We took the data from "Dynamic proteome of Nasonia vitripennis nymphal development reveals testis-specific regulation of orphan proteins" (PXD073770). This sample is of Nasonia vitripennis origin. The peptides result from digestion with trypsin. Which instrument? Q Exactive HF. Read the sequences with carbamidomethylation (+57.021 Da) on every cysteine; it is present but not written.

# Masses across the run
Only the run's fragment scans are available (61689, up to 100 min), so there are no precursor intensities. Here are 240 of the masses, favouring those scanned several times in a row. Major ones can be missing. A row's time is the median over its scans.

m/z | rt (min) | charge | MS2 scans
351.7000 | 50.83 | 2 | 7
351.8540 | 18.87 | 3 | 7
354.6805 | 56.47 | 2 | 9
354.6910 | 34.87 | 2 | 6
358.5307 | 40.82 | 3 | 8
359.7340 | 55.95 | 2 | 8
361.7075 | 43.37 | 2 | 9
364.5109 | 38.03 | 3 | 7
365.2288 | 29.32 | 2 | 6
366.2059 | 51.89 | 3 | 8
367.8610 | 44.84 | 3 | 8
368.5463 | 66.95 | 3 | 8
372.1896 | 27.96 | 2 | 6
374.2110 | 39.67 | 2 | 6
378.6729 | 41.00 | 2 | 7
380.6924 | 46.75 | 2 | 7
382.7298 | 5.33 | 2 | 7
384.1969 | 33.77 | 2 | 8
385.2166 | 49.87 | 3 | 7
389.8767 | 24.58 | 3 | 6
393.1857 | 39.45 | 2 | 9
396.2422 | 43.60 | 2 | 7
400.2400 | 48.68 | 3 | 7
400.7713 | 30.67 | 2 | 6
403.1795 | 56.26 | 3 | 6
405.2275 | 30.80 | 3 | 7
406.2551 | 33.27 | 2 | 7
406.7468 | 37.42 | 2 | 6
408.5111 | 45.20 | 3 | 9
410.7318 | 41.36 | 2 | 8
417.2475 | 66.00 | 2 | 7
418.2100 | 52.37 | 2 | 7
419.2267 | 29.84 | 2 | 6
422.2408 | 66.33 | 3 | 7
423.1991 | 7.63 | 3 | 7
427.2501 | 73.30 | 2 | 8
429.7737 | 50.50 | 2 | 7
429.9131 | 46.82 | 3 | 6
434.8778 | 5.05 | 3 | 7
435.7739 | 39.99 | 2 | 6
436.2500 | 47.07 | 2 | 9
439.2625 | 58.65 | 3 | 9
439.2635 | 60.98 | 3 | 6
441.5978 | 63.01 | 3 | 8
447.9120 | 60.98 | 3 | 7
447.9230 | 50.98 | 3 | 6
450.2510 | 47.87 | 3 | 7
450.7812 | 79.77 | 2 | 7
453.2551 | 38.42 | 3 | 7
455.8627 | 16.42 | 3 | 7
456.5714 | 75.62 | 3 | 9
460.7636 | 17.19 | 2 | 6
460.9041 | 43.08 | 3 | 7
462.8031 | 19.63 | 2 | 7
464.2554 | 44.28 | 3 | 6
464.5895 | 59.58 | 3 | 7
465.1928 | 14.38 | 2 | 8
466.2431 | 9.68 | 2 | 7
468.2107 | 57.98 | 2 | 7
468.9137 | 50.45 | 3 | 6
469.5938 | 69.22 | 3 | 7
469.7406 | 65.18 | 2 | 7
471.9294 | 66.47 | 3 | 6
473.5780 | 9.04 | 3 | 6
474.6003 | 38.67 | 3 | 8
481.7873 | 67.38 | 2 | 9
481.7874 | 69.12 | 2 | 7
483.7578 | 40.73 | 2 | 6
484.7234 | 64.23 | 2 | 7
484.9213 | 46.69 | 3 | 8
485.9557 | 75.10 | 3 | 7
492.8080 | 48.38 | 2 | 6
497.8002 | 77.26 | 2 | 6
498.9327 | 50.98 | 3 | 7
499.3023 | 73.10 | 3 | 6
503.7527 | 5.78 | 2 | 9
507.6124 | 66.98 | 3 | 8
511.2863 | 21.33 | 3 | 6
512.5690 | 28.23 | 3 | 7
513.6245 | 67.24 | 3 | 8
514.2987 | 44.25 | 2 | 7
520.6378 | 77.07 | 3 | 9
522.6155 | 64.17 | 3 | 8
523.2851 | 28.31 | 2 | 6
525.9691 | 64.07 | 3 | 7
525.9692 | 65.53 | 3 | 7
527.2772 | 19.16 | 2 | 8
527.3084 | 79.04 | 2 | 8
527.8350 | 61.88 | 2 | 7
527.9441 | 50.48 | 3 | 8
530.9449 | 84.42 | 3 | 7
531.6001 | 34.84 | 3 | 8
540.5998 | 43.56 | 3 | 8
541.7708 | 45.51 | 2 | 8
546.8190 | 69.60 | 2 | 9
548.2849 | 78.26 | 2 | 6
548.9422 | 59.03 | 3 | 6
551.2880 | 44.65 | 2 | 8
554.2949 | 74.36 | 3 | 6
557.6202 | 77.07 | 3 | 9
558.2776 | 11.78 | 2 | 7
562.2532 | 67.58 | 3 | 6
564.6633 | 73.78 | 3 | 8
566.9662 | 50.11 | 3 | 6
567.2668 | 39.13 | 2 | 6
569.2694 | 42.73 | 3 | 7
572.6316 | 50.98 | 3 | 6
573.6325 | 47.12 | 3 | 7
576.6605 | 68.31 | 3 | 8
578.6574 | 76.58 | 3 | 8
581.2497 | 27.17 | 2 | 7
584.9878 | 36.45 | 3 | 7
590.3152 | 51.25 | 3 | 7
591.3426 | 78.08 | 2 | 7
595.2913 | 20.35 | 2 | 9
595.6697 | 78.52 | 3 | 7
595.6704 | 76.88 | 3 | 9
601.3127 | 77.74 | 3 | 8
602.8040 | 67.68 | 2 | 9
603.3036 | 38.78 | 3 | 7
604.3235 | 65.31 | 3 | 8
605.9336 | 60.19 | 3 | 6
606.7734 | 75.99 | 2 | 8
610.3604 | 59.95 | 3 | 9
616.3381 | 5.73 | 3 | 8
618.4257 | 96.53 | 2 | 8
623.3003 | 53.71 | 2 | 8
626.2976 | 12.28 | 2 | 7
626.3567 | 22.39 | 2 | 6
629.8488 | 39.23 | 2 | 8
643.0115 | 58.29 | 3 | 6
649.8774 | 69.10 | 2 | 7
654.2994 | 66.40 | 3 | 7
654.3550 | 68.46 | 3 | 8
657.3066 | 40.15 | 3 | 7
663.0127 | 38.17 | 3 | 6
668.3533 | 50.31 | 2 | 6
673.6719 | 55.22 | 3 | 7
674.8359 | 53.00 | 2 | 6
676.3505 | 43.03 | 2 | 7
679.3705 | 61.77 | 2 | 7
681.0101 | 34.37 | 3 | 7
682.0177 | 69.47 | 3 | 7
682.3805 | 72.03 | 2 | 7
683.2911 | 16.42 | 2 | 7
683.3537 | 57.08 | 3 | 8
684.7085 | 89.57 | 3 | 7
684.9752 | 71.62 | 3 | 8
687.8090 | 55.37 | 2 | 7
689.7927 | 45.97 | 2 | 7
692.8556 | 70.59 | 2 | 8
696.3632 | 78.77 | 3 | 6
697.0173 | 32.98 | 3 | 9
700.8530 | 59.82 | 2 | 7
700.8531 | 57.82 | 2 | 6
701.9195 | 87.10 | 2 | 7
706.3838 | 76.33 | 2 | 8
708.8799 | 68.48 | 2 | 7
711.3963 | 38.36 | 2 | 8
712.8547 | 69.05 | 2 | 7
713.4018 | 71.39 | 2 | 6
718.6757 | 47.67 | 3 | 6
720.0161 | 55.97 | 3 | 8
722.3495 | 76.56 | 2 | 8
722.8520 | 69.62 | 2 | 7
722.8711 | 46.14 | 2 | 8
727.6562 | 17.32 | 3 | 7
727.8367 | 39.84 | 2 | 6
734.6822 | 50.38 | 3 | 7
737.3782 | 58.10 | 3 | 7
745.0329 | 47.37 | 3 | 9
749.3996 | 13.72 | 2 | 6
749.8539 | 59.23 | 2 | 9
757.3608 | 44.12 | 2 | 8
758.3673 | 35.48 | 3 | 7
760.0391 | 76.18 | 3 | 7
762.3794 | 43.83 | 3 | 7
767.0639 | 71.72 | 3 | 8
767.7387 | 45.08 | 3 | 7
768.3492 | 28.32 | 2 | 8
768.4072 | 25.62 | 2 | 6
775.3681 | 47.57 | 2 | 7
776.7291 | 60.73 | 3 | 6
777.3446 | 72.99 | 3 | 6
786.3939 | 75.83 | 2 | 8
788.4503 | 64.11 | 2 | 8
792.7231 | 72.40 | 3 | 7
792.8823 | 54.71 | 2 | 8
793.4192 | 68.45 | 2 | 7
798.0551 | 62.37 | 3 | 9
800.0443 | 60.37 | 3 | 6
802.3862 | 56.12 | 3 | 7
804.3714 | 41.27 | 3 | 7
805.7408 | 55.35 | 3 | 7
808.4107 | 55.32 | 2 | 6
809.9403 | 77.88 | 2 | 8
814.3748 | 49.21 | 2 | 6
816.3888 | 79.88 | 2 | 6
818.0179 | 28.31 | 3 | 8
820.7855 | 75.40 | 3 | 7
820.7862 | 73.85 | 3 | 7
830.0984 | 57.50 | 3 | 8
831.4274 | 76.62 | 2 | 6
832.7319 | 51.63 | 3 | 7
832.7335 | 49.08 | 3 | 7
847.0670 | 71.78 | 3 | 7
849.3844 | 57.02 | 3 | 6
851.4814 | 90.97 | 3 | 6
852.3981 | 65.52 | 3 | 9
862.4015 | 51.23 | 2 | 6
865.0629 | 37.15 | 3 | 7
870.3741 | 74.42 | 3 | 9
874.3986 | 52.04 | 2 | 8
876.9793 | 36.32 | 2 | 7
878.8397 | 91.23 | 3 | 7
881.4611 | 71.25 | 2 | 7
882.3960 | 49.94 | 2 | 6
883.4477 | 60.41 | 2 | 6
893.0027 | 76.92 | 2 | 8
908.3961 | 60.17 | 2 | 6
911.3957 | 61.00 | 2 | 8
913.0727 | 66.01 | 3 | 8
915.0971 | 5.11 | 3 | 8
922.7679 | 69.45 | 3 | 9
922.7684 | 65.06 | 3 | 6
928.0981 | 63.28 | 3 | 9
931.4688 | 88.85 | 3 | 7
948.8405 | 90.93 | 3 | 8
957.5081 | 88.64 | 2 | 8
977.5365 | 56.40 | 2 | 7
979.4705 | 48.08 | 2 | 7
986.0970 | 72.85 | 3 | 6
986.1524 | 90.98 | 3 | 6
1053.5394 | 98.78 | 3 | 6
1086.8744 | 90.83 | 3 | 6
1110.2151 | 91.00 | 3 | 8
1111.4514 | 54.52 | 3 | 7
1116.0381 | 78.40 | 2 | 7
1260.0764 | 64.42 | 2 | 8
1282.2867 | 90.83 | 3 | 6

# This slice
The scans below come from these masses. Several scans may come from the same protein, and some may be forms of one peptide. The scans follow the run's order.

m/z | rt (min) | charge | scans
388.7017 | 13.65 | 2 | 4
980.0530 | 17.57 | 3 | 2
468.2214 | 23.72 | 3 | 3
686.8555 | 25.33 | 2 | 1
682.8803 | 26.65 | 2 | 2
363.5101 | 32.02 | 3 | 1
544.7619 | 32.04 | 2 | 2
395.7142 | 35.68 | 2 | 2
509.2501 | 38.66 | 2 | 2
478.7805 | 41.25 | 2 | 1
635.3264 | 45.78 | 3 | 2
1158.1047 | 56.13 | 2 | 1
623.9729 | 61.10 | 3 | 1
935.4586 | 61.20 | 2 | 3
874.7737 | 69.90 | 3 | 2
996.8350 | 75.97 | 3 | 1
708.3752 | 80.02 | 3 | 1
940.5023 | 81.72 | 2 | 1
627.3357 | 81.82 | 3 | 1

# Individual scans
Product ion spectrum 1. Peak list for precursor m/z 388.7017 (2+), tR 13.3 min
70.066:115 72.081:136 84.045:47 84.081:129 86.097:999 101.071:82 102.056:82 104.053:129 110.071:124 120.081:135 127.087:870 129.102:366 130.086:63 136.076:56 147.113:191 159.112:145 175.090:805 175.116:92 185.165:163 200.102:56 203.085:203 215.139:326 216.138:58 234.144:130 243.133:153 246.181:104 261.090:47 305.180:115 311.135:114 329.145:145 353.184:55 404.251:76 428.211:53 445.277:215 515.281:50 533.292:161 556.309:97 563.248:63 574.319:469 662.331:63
Explained peaks:
  147.113 y(1) +K
  246.181 y(2) +V
  445.277 y(4) +AQ
  574.319 y(5) +E
  353.184 y(6)++ +M
  203.085 b(2) +AM
  129.102 y(1)-H2O
  130.086 y(1)-NH3
  556.309 y(5)-H2O
  175.090 a(2)
  311.135 int(EAQ-H2O)
  329.145 int(EAQ)
  428.211 int(EAQV)
  72.081 imm V
  84.045 imm E-H2O
  84.081 imm K-NH3
  101.071 imm Q
  102.056 imm E
  104.053 imm M
Matches:
1. AMEAQVK | high

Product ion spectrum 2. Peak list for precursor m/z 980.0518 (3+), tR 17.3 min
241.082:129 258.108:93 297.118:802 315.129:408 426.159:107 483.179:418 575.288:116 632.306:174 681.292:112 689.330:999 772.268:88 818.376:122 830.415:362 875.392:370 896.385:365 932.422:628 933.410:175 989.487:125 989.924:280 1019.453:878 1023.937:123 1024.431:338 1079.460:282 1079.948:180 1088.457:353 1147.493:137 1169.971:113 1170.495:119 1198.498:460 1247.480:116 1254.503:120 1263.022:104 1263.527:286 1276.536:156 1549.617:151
Explained peaks: no assignments
Matches: unknown

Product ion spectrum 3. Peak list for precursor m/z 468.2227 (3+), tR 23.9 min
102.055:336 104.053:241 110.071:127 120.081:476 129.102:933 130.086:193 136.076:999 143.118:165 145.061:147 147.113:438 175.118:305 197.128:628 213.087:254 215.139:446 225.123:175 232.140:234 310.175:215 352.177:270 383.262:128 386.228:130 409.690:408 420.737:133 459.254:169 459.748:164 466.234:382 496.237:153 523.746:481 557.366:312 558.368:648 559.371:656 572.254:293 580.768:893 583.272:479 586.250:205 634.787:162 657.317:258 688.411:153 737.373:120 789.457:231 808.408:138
Explained peaks:
  175.118 y(1) +R
  232.140 y(2) +G
  352.177 y(6)++
  409.690 y(7)++ +D
  466.234 y(8)++ +L
  523.746 y(9)++ +D
  580.768 y(10)++ +N
  572.254 y(10)-NH3++
  225.123 b(2)-H2O
  102.055 a(1)
  215.139 a(2)
Matches:
1. ELNDLDRGEEGR | high

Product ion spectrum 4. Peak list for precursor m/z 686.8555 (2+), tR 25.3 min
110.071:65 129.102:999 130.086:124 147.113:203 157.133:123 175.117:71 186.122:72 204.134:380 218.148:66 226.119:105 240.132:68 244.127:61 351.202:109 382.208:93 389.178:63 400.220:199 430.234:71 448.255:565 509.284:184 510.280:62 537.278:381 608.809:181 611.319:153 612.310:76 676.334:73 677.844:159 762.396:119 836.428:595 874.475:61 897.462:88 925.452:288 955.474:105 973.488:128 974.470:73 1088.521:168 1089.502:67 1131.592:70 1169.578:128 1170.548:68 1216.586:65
Explained peaks:
  147.113 y(1) +K
  204.134 y(2) +G
  351.202 y(3) +F
  448.255 y(4) +P
  611.319 y(5) +Y
  836.428 y(7) +PQ
  973.488 y(8) +H
  1088.521 y(9) +D
  608.809 y(10)++ +K
  400.220 b(4)
  537.278 b(5) +H
  762.396 b(7) +PQ
  925.452 b(8) +Y
  1169.578 b(10) +PF
  130.086 y(1)-NH3
  186.122 y(2)-H2O
  382.208 b(4)-H2O
  129.102 a(2)
  509.284 a(5)
  897.462 a(8)
  677.844 precursor-H2O++
  226.119 int(PQ)
  244.127 int(KD)
  110.071 imm H
Matches:
1. GVKDHPQYPFGK | high

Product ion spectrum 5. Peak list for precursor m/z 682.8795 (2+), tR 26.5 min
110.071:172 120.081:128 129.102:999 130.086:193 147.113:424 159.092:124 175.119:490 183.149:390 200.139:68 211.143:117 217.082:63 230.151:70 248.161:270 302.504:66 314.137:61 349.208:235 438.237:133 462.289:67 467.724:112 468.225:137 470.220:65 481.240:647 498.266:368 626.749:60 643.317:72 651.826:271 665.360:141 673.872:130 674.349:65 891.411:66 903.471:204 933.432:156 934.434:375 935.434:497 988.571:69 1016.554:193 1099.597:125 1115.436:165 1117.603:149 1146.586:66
Explained peaks:
  147.113 y(1) +K
  248.161 y(2) +T
  349.208 y(3) +T
  462.289 y(4) +I
  643.317 b(6)
  903.471 b(8) +LF
  1016.554 b(9) +I
  1117.603 b(10) +T
  129.102 y(1)-H2O
  130.086 y(1)-NH3
  230.151 y(2)-H2O
  1099.597 b(10)-H2O
  673.872 precursor-H2O++
  120.081 imm F
Matches:
1. GGKREDLFITTK | fairly high

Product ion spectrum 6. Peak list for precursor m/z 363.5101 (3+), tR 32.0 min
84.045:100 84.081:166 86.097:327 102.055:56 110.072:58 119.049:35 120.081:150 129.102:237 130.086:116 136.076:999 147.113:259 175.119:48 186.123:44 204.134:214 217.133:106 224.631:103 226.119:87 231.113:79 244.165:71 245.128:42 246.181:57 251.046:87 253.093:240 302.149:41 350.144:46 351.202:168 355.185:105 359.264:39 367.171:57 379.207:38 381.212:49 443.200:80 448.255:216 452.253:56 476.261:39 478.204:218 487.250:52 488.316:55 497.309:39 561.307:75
Against scan 4, this peptide measures about 284.19 Da lighter. The peaks in common include that scan's y(1), y(2), y(3) and y(4). Moved by the same mass: scan 4's b(5) to 253.093 (b(2) here), b(7) to 478.204 (b(4) here).
Explained peaks:
  147.113 y(1) +K
  204.134 y(2) +G
  351.202 y(3) +F
  448.255 y(4) +P
  224.631 y(4)++
  487.250 y(8)++
  253.093 b(2) +DH
  350.144 b(3) +P
  478.204 b(4) +Q
  443.200 b(7)++ +YPF
  129.102 y(1)-H2O
  130.086 y(1)-NH3
  186.123 y(2)-H2O
  217.133 int(PF-CO)
  226.119 int(PQ)
  245.128 int(PF)
  302.149 int(PFG)
  84.045 imm Q-NH3
  84.081 imm K-NH3
  110.072 imm H
  120.081 imm F
  136.076 imm Y
Matches:
1. DHPQYPFGK | high

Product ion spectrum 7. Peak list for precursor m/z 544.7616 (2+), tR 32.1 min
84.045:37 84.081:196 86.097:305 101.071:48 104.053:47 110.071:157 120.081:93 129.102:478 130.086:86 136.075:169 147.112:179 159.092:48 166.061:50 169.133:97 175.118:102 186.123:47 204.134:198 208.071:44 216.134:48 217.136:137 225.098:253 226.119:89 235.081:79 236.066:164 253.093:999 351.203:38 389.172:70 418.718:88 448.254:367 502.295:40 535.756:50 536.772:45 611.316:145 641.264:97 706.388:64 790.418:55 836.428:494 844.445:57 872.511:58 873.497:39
Same neutral mass as scan 6, in a different charge state and at about the same time. The peaks in common include scan 6's b(2), y(1), y(2), y(3) and y(4).
Explained peaks:
  147.112 y(1) +K
  204.134 y(2) +G
  351.203 y(3) +F
  448.254 y(4) +P
  611.316 y(5) +Y
  836.428 y(7) +PQ
  418.718 y(7)++
  253.093 b(2) +DH
  641.264 b(5) +PQY
  129.102 y(1)-H2O
  130.086 y(1)-NH3
  186.123 y(2)-H2O
  235.081 b(2)-H2O
  225.098 a(2)
  535.756 precursor-H2O++
  226.119 int(PQ)
  84.045 imm Q-NH3
  84.081 imm K-NH3
  101.071 imm Q
  110.071 imm H
  120.081 imm F
  136.075 imm Y
Matches:
1. DHPQYPFGK | high

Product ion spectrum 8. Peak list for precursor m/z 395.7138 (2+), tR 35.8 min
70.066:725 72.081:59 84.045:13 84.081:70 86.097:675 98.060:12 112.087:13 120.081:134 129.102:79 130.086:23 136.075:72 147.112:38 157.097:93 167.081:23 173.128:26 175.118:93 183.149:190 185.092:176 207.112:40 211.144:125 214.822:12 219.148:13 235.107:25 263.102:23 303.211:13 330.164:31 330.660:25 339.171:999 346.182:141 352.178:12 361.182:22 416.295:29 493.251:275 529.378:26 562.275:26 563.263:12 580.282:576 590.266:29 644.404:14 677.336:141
Explained peaks:
  175.118 y(1) +R
  346.182 y(3) +GN
  493.251 y(4) +F
  580.282 y(5) +S
  677.336 y(6) +P
  339.171 y(6)++
  211.144 b(2) +LP
  562.275 y(5)-H2O
  330.164 y(6)-H2O++
  330.660 y(6)-NH3++
  183.149 a(2)
  157.097 int(PS-CO)
  167.081 int(PS-H2O)
  185.092 int(PS)
  207.112 int(SF-CO)
  235.107 int(SF)
  70.066 imm P
  86.097 imm L/I
  112.087 imm R-NH3
  120.081 imm F
Matches:
1. LPSFGNR | high

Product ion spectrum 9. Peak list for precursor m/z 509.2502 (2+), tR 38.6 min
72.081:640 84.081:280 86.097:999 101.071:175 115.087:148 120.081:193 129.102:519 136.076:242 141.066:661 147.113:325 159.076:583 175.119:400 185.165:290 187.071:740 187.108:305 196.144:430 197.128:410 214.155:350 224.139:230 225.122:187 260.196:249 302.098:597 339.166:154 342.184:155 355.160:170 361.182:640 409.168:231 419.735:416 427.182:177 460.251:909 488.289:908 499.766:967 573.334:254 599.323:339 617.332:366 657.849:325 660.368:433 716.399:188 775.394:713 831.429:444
Explained peaks:
  147.113 y(1) +K
  260.196 y(2) +L
  488.289 y(4) +PM
  617.332 y(5) +E
  716.399 y(6) +V
  831.429 y(7) +D
  187.071 b(2) +AD
  302.098 b(3) +D
  129.102 y(1)-H2O
  599.323 y(5)-H2O
  159.076 a(2)
  342.184 int(PML)
  72.081 imm V
  84.081 imm K-NH3
  86.097 imm L/I
Matches:
1. ADDVEPMLK | high
Looks chimeric with: QLDSIVGER, charge 2, m/z 508.77; its peaks: y(1) 175.119, y(3) 361.182, y(4) 460.251, y(5) 573.334, y(6) 660.368, y(7) 775.394

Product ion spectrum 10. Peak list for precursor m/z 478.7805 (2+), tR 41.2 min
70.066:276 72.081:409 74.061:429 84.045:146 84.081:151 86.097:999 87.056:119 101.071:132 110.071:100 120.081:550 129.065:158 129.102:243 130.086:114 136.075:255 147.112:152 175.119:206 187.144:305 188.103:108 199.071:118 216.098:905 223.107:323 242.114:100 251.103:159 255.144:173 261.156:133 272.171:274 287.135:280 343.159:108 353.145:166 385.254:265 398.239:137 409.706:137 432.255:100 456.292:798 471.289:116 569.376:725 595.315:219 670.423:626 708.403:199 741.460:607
Explained peaks:
  175.119 y(1) +R
  272.171 y(2) +P
  385.254 y(3) +L
  456.292 y(4) +A
  569.376 y(5) +L
  670.423 y(6) +T
  741.460 y(7) +A
  216.098 b(2) +TN
  287.135 b(3) +A
  255.144 y(2)-NH3
  199.071 b(2)-NH3
  74.061 a(1)
  188.103 a(2)
  70.066 imm P
  86.097 imm L/I
  87.056 imm N
Matches:
1. TNATLALPR | high

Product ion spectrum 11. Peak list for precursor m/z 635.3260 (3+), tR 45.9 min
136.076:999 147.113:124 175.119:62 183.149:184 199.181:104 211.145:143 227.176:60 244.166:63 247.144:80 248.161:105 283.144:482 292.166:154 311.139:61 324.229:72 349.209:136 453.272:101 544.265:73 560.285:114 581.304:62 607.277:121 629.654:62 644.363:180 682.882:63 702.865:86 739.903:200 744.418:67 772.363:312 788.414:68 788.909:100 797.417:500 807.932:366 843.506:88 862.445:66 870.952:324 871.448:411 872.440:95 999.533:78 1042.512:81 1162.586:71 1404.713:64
Against scan 5, this peptide measures about 539.21 Da heavier. The peaks in common include scan 5's y(1), y(2) and y(3).
Explained peaks:
  147.113 y(1) +K
  248.161 y(2) +T
  349.209 y(3) +T
  682.882 y(12)++
  739.903 y(13)++ +N
  797.417 y(14)++ +D
  870.952 y(15)++ +F
  311.139 b(2) +YF
  788.414 y(14)-H2O++
  788.909 y(14)-NH3++
  862.445 y(15)-NH3++
  283.144 a(2)
  629.654 precursor-NH3+++
  136.076 imm Y
  871.448 y(15)++ 13C
Matches:
1. YFDNGGKREDLFITTK | fairly high
Looks chimeric with: YKPILEYKVPDHFEK, charge 3, m/z 636.01; its peaks: b(2) 292.166, y(4) 560.285, y(6) 772.363, y(8) 999.533, y(9) 1162.586, y(11) 1404.713

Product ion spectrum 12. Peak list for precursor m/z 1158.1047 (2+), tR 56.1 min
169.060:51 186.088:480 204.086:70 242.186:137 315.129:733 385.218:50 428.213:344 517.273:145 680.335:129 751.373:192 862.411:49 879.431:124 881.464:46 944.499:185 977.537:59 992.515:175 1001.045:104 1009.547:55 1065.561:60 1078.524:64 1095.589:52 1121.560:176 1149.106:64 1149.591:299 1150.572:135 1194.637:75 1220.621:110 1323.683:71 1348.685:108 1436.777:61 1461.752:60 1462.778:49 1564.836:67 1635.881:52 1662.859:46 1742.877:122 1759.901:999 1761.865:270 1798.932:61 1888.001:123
Explained peaks:
  517.273 y(4)
  680.335 y(5) +Y
  751.373 y(6) +A
  879.431 y(7) +Q
  992.515 y(8) +L
  1121.560 y(9) +E
  1220.621 y(10) +V
  1348.685 y(11) +Q
  1461.752 y(12) +L
  1662.859 y(14) +SN
  1759.901 y(15) +P
  1888.001 y(16) +K
  944.499 y(16)++
  1001.045 y(17)++ +I
  1065.561 y(18)++ +E
  186.088 b(2) +NA
  315.129 b(3) +E
  428.213 b(4) +I
  1095.589 b(10)
  1194.637 b(11) +V
  1323.683 b(12) +E
  1436.777 b(13) +L
  1564.836 b(14) +Q
  1635.881 b(15) +A
  1798.932 b(16) +Y
  385.218 y(3)-H2O
  862.411 y(7)-NH3
  1742.877 y(15)-NH3
  169.060 b(2)-NH3
  1149.106 precursor-H2O++
  1149.591 precursor-NH3++
  242.186 int(IK)
Matches:
1. NAEIKPSNLQVELQAYNQQK | high

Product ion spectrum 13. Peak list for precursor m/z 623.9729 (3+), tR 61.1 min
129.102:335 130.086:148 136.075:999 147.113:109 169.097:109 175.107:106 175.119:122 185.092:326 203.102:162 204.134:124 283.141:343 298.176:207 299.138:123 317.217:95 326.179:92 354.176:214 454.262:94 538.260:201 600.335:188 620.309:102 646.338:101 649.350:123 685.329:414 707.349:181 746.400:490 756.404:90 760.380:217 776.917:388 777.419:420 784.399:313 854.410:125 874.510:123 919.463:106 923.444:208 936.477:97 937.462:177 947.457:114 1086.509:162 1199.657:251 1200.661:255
Explained peaks:
  147.113 y(1) +K
  204.134 y(2) +G
  317.217 y(3) +I
  646.338 y(6) +EEA
  760.380 y(7) +N
  923.444 y(8) +Y
  1086.509 y(9) +Y
  538.260 b(5)
  685.329 b(6) +F
  784.399 b(7) +V
  947.457 b(8) +Y
  129.102 y(1)-H2O
  130.086 y(1)-NH3
  756.404 a(7)
  919.463 a(8)
  136.075 imm Y
Matches:
1. HIDTAFVYYNEEAIGK | high

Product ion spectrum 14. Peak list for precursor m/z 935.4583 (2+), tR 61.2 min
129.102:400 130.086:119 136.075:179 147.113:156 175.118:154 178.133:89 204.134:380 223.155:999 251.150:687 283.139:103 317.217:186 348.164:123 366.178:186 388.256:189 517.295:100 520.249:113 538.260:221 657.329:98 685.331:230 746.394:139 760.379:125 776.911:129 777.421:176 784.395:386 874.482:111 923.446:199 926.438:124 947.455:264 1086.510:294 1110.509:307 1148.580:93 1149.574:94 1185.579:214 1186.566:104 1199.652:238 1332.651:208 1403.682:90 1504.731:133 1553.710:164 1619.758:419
The same neutral mass as scan 13, at another charge and at about the same time. Shared peaks include that scan's b(7), b(8), y(1), y(2), y(3), y(7), y(8) and y(9).
Explained peaks:
  147.113 y(1) +K
  204.134 y(2) +G
  317.217 y(3) +I
  388.256 y(4) +A
  517.295 y(5) +E
  760.379 y(7) +NE
  923.446 y(8) +Y
  1086.510 y(9) +Y
  1185.579 y(10) +V
  1332.651 y(11) +F
  1403.682 y(12) +A
  1504.731 y(13) +T
  1619.758 y(14) +D
  251.150 b(2) +HI
  366.178 b(3) +D
  538.260 b(5) +TA
  685.331 b(6) +F
  784.395 b(7) +V
  947.455 b(8) +Y
  1110.509 b(9) +Y
  129.102 y(1)-H2O
  130.086 y(1)-NH3
  348.164 b(3)-H2O
  520.249 b(5)-H2O
  223.155 a(2)
  926.438 precursor-H2O++
  136.075 imm Y
Matches:
1. HIDTAFVYYNEEAIGK | high

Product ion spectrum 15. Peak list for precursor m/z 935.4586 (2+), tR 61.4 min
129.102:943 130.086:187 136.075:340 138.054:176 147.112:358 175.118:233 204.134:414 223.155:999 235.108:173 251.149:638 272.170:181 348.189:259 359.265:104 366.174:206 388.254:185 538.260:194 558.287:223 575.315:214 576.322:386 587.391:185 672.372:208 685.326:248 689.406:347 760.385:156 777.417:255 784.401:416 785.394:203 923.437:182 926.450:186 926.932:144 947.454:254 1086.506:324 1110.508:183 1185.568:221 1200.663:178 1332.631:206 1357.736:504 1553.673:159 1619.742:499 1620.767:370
Same precursor as scan 14 and at about the same time. The peaks in common include scan 14's y(2), y(4), y(7), y(8), y(9), y(10), y(11) and y(14).
Explained peaks:
  147.112 y(1) +K
  204.134 y(2) +G
  388.254 y(4) +AI
  760.385 y(7) +NEE
  923.437 y(8) +Y
  1086.506 y(9) +Y
  1185.568 y(10) +V
  1332.631 y(11) +F
  1619.742 y(14) +DTA
  251.149 b(2) +HI
  366.174 b(3) +D
  538.260 b(5) +TA
  685.326 b(6) +F
  784.401 b(7) +V
  947.454 b(8) +Y
  1110.508 b(9) +Y
  1553.673 b(13)
  129.102 y(1)-H2O
  130.086 y(1)-NH3
  223.155 a(2)
  926.450 precursor-H2O++
  926.932 precursor-NH3++
  136.075 imm Y
Matches:
1. HIDTAFVYYNEEAIGK | high

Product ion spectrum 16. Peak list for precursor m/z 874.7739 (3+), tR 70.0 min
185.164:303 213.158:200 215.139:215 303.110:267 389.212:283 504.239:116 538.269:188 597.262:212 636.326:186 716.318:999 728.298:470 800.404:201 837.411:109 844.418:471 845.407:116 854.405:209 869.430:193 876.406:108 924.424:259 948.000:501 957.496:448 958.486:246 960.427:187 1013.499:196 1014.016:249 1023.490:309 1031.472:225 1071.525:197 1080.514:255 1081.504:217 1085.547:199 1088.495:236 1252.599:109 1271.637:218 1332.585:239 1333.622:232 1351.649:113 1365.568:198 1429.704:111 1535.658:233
Explained peaks:
  389.212 y(3) +VDR
  504.239 y(4) +D
  716.318 y(6) +PD
  844.418 y(7) +K
  957.496 y(8) +I
  1085.547 y(9) +Q
  1271.637 y(10) +W
  636.326 y(10)++
  1429.704 y(12) +GT
  800.404 y(14)++ +GL
  948.000 y(17)++ +PVV
  597.262 b(6)
  728.298 b(7) +M
  924.424 b(9) +PV
  1023.490 b(10) +V
  1080.514 b(11) +G
  1351.649 b(14) +LGT
Matches:
1. LSSGHDMPVVGLGTWQIKPDDVDR | high

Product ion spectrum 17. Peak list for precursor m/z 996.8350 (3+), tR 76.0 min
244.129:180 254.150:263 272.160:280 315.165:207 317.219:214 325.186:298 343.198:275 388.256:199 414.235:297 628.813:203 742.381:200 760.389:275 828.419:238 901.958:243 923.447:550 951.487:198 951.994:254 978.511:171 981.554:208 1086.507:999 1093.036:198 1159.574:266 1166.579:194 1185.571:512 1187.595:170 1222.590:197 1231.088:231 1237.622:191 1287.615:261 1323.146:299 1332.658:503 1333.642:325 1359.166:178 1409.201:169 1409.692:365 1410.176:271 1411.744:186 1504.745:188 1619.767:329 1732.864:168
Explained peaks:
  317.219 y(3) +IGK
  388.256 y(4) +A
  760.389 y(7) +NEE
  923.447 y(8) +Y
  1086.507 y(9) +Y
  1185.571 y(10) +V
  1332.658 y(11) +F
  1504.745 y(13) +TA
  1619.767 y(14) +D
  1732.864 y(15) +I
  1166.579 y(20)++
  1231.088 y(21)++ +E
  1287.615 y(22)++ +L
  1323.146 y(23)++ +A
  1409.201 y(25)++ +TA
  272.160 b(3) +AVT
  343.198 b(4) +A
  414.235 b(5) +A
  742.381 b(14)++
  828.419 b(16)++ +TA
  901.958 b(17)++ +F
  951.487 b(18)++ +V
  315.165 y(6)-NH3++
  1222.590 y(21)-NH3++
  254.150 b(3)-H2O
  325.186 b(4)-H2O
  1237.622 b(12)-H2O
  244.129 int(TAA)
  951.994 b(18)++ 13C
  1409.692 y(25)++ 13C
Matches:
1. AVTAALENGYKHIDTAFVYYNEEAIGK selected as M+1 | high

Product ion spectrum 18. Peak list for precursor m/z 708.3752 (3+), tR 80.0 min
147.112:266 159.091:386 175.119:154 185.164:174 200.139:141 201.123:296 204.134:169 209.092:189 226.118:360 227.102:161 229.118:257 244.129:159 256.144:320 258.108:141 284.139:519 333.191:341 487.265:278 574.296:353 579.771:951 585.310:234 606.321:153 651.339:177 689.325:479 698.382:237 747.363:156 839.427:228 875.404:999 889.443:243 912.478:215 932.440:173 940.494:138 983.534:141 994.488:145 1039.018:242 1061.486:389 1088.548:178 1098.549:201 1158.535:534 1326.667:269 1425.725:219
Explained peaks:
  147.112 y(1) +K
  333.191 y(2) +W
  983.534 y(8)
  1098.549 y(9) +D
  606.321 y(10)++ +L
  1326.667 y(11) +D
  1425.725 y(12) +V
  940.494 y(17)++
  244.129 b(2) +DK
  698.382 b(7)
  912.478 b(9) +VD
  747.363 b(14)++
  839.427 b(16)++ +LA
  226.118 b(2)-H2O
  227.102 b(2)-NH3
  159.091 imm W
Matches:
1. DKGGNLIVDLDTDHLAIWK | high
Looks chimeric with: AGEPWWDSPWGK, charge 2, m/z 708.32; its peaks: y(2) 204.134, b(3) 258.108, y(4) 487.265, y(5) 574.296, y(6) 689.325, y(7) 875.404, y(8) 1061.486, y(9) 1158.535

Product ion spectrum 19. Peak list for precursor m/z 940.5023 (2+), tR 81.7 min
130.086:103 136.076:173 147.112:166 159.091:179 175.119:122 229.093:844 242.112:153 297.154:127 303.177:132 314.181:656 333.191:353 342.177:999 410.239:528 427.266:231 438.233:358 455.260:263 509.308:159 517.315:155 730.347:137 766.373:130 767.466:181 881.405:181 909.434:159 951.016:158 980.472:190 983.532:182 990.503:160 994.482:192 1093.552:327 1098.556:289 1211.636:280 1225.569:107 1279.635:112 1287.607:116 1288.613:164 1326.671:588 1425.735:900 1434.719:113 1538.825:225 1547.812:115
Relative to scan 18, this peptide measures about 243.11 Da lighter. Recurring here: scan 18's y(1), y(2), y(8), y(9), y(11) and y(12). Shifted by that mass: scan 18's b(7) to 455.260 (b(5) here).
Explained peaks:
  147.112 y(1) +K
  333.191 y(2) +W
  517.315 y(4) +AI
  983.532 y(8)
  1098.556 y(9) +D
  1211.636 y(10) +L
  1326.671 y(11) +D
  1425.735 y(12) +V
  1538.825 y(13) +I
  229.093 b(3) +GGN
  342.177 b(4) +L
  455.260 b(5) +I
  1434.719 b(14)
  1547.812 b(15) +I
  130.086 y(1)-NH3
  438.233 b(5)-NH3
  314.181 a(4)
  427.266 a(5)
  159.091 imm W
Matches:
1. GGNLIVDLDTDHLAIWK | high

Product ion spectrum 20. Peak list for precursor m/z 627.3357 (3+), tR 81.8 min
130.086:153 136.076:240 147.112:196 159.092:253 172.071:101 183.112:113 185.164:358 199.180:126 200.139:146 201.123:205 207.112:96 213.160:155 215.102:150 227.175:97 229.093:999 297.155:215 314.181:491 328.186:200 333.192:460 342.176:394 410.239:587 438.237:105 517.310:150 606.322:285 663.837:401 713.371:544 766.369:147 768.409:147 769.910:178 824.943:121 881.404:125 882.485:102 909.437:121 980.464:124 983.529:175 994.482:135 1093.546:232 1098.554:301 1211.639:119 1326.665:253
The same neutral mass as scan 19, at another charge and at about the same time. The peaks in common include scan 19's b(4), y(1), y(2), y(4), y(8), y(9), y(10) and y(11).
Explained peaks:
  147.112 y(1) +K
  333.192 y(2) +W
  517.310 y(4) +AI
  882.485 y(7) +DHL
  983.529 y(8) +T
  1098.554 y(9) +D
  1211.639 y(10) +L
  606.322 y(10)++
  1326.665 y(11) +D
  663.837 y(11)++
  713.371 y(12)++ +V
  769.910 y(13)++ +I
  229.093 b(3) +GGN
  342.176 b(4) +L
  130.086 y(1)-NH3
  438.237 b(5)-NH3
  314.181 a(4)
  172.071 int(GN)
  185.164 int(IV-CO)
  199.180 int(LI-CO)
  213.160 int(IV)
  215.102 int(VD)
  227.175 int(LI)
  328.186 int(IVD)
  159.092 imm W
Matches:
1. GGNLIVDLDTDHLAIWK | high

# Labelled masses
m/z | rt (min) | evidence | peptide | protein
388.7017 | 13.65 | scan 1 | AMEAQVK | NADP-dependent oxidoreductase domain-containing protein (A0A7M7G397)
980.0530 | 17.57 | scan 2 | unknown | -
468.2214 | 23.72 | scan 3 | ELNDLDRGEEGR | NADP-dependent oxidoreductase domain-containing protein (A0A7M7G397)
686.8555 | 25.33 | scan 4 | GVKDHPQYPFGK | NADP-dependent oxidoreductase domain-containing protein (A0A7M7G397)
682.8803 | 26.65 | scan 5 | GGKREDLFITTK | NADP-dependent oxidoreductase domain-containing protein (A0A7M7G397)
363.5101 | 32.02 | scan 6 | DHPQYPFGK | NADP-dependent oxidoreductase domain-containing protein (A0A7M7G397)
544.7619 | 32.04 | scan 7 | DHPQYPFGK | NADP-dependent oxidoreductase domain-containing protein (A0A7M7G397)
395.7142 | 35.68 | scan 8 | LPSFGNR | NADP-dependent oxidoreductase domain-containing protein (A0A7M7G397)
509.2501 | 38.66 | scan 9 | ADDVEPMLK | NADP-dependent oxidoreductase domain-containing protein (A0A7M7G397)
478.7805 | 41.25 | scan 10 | TNATLALPR | NADP-dependent oxidoreductase domain-containing protein (A0A7M7G397)
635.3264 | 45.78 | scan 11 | YFDNGGKREDLFITTK | NADP-dependent oxidoreductase domain-containing protein (A0A7M7G397)
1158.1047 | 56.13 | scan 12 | NAEIKPSNLQVELQAYNQQK | NADP-dependent oxidoreductase domain-containing protein (A0A7M7G397)
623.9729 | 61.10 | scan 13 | HIDTAFVYYNEEAIGK | NADP-dependent oxidoreductase domain-containing protein (A0A7M7G397)
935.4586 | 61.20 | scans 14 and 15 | HIDTAFVYYNEEAIGK | NADP-dependent oxidoreductase domain-containing protein (A0A7M7G397)
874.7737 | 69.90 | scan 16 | LSSGHDMPVVGLGTWQIKPDDVDR | NADP-dependent oxidoreductase domain-containing protein (A0A7M7G397)
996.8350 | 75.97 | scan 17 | AVTAALENGYKHIDTAFVYYNEEAIGK selected as M+1 | NADP-dependent oxidoreductase domain-containing protein (A0A7M7G397)
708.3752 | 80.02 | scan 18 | DKGGNLIVDLDTDHLAIWK | NADP-dependent oxidoreductase domain-containing protein (A0A7M7G397)
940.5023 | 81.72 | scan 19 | GGNLIVDLDTDHLAIWK | NADP-dependent oxidoreductase domain-containing protein (A0A7M7G397)
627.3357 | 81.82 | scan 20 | GGNLIVDLDTDHLAIWK | NADP-dependent oxidoreductase domain-containing protein (A0A7M7G397)

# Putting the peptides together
- Scans 1, 3, 4, 5, 6, 7, 8, 9, 10, 11, 12, 13, 14, 15, 16, 17, 18, 19 and 20: 15 peptides of NADP-dependent oxidoreductase domain-containing protein (100116032, A0A7M7G397). These scans cover residues 33-83, 88-119, 153-178, 201-220, 250-258, 319-330 and 339-350 of its 352 residues.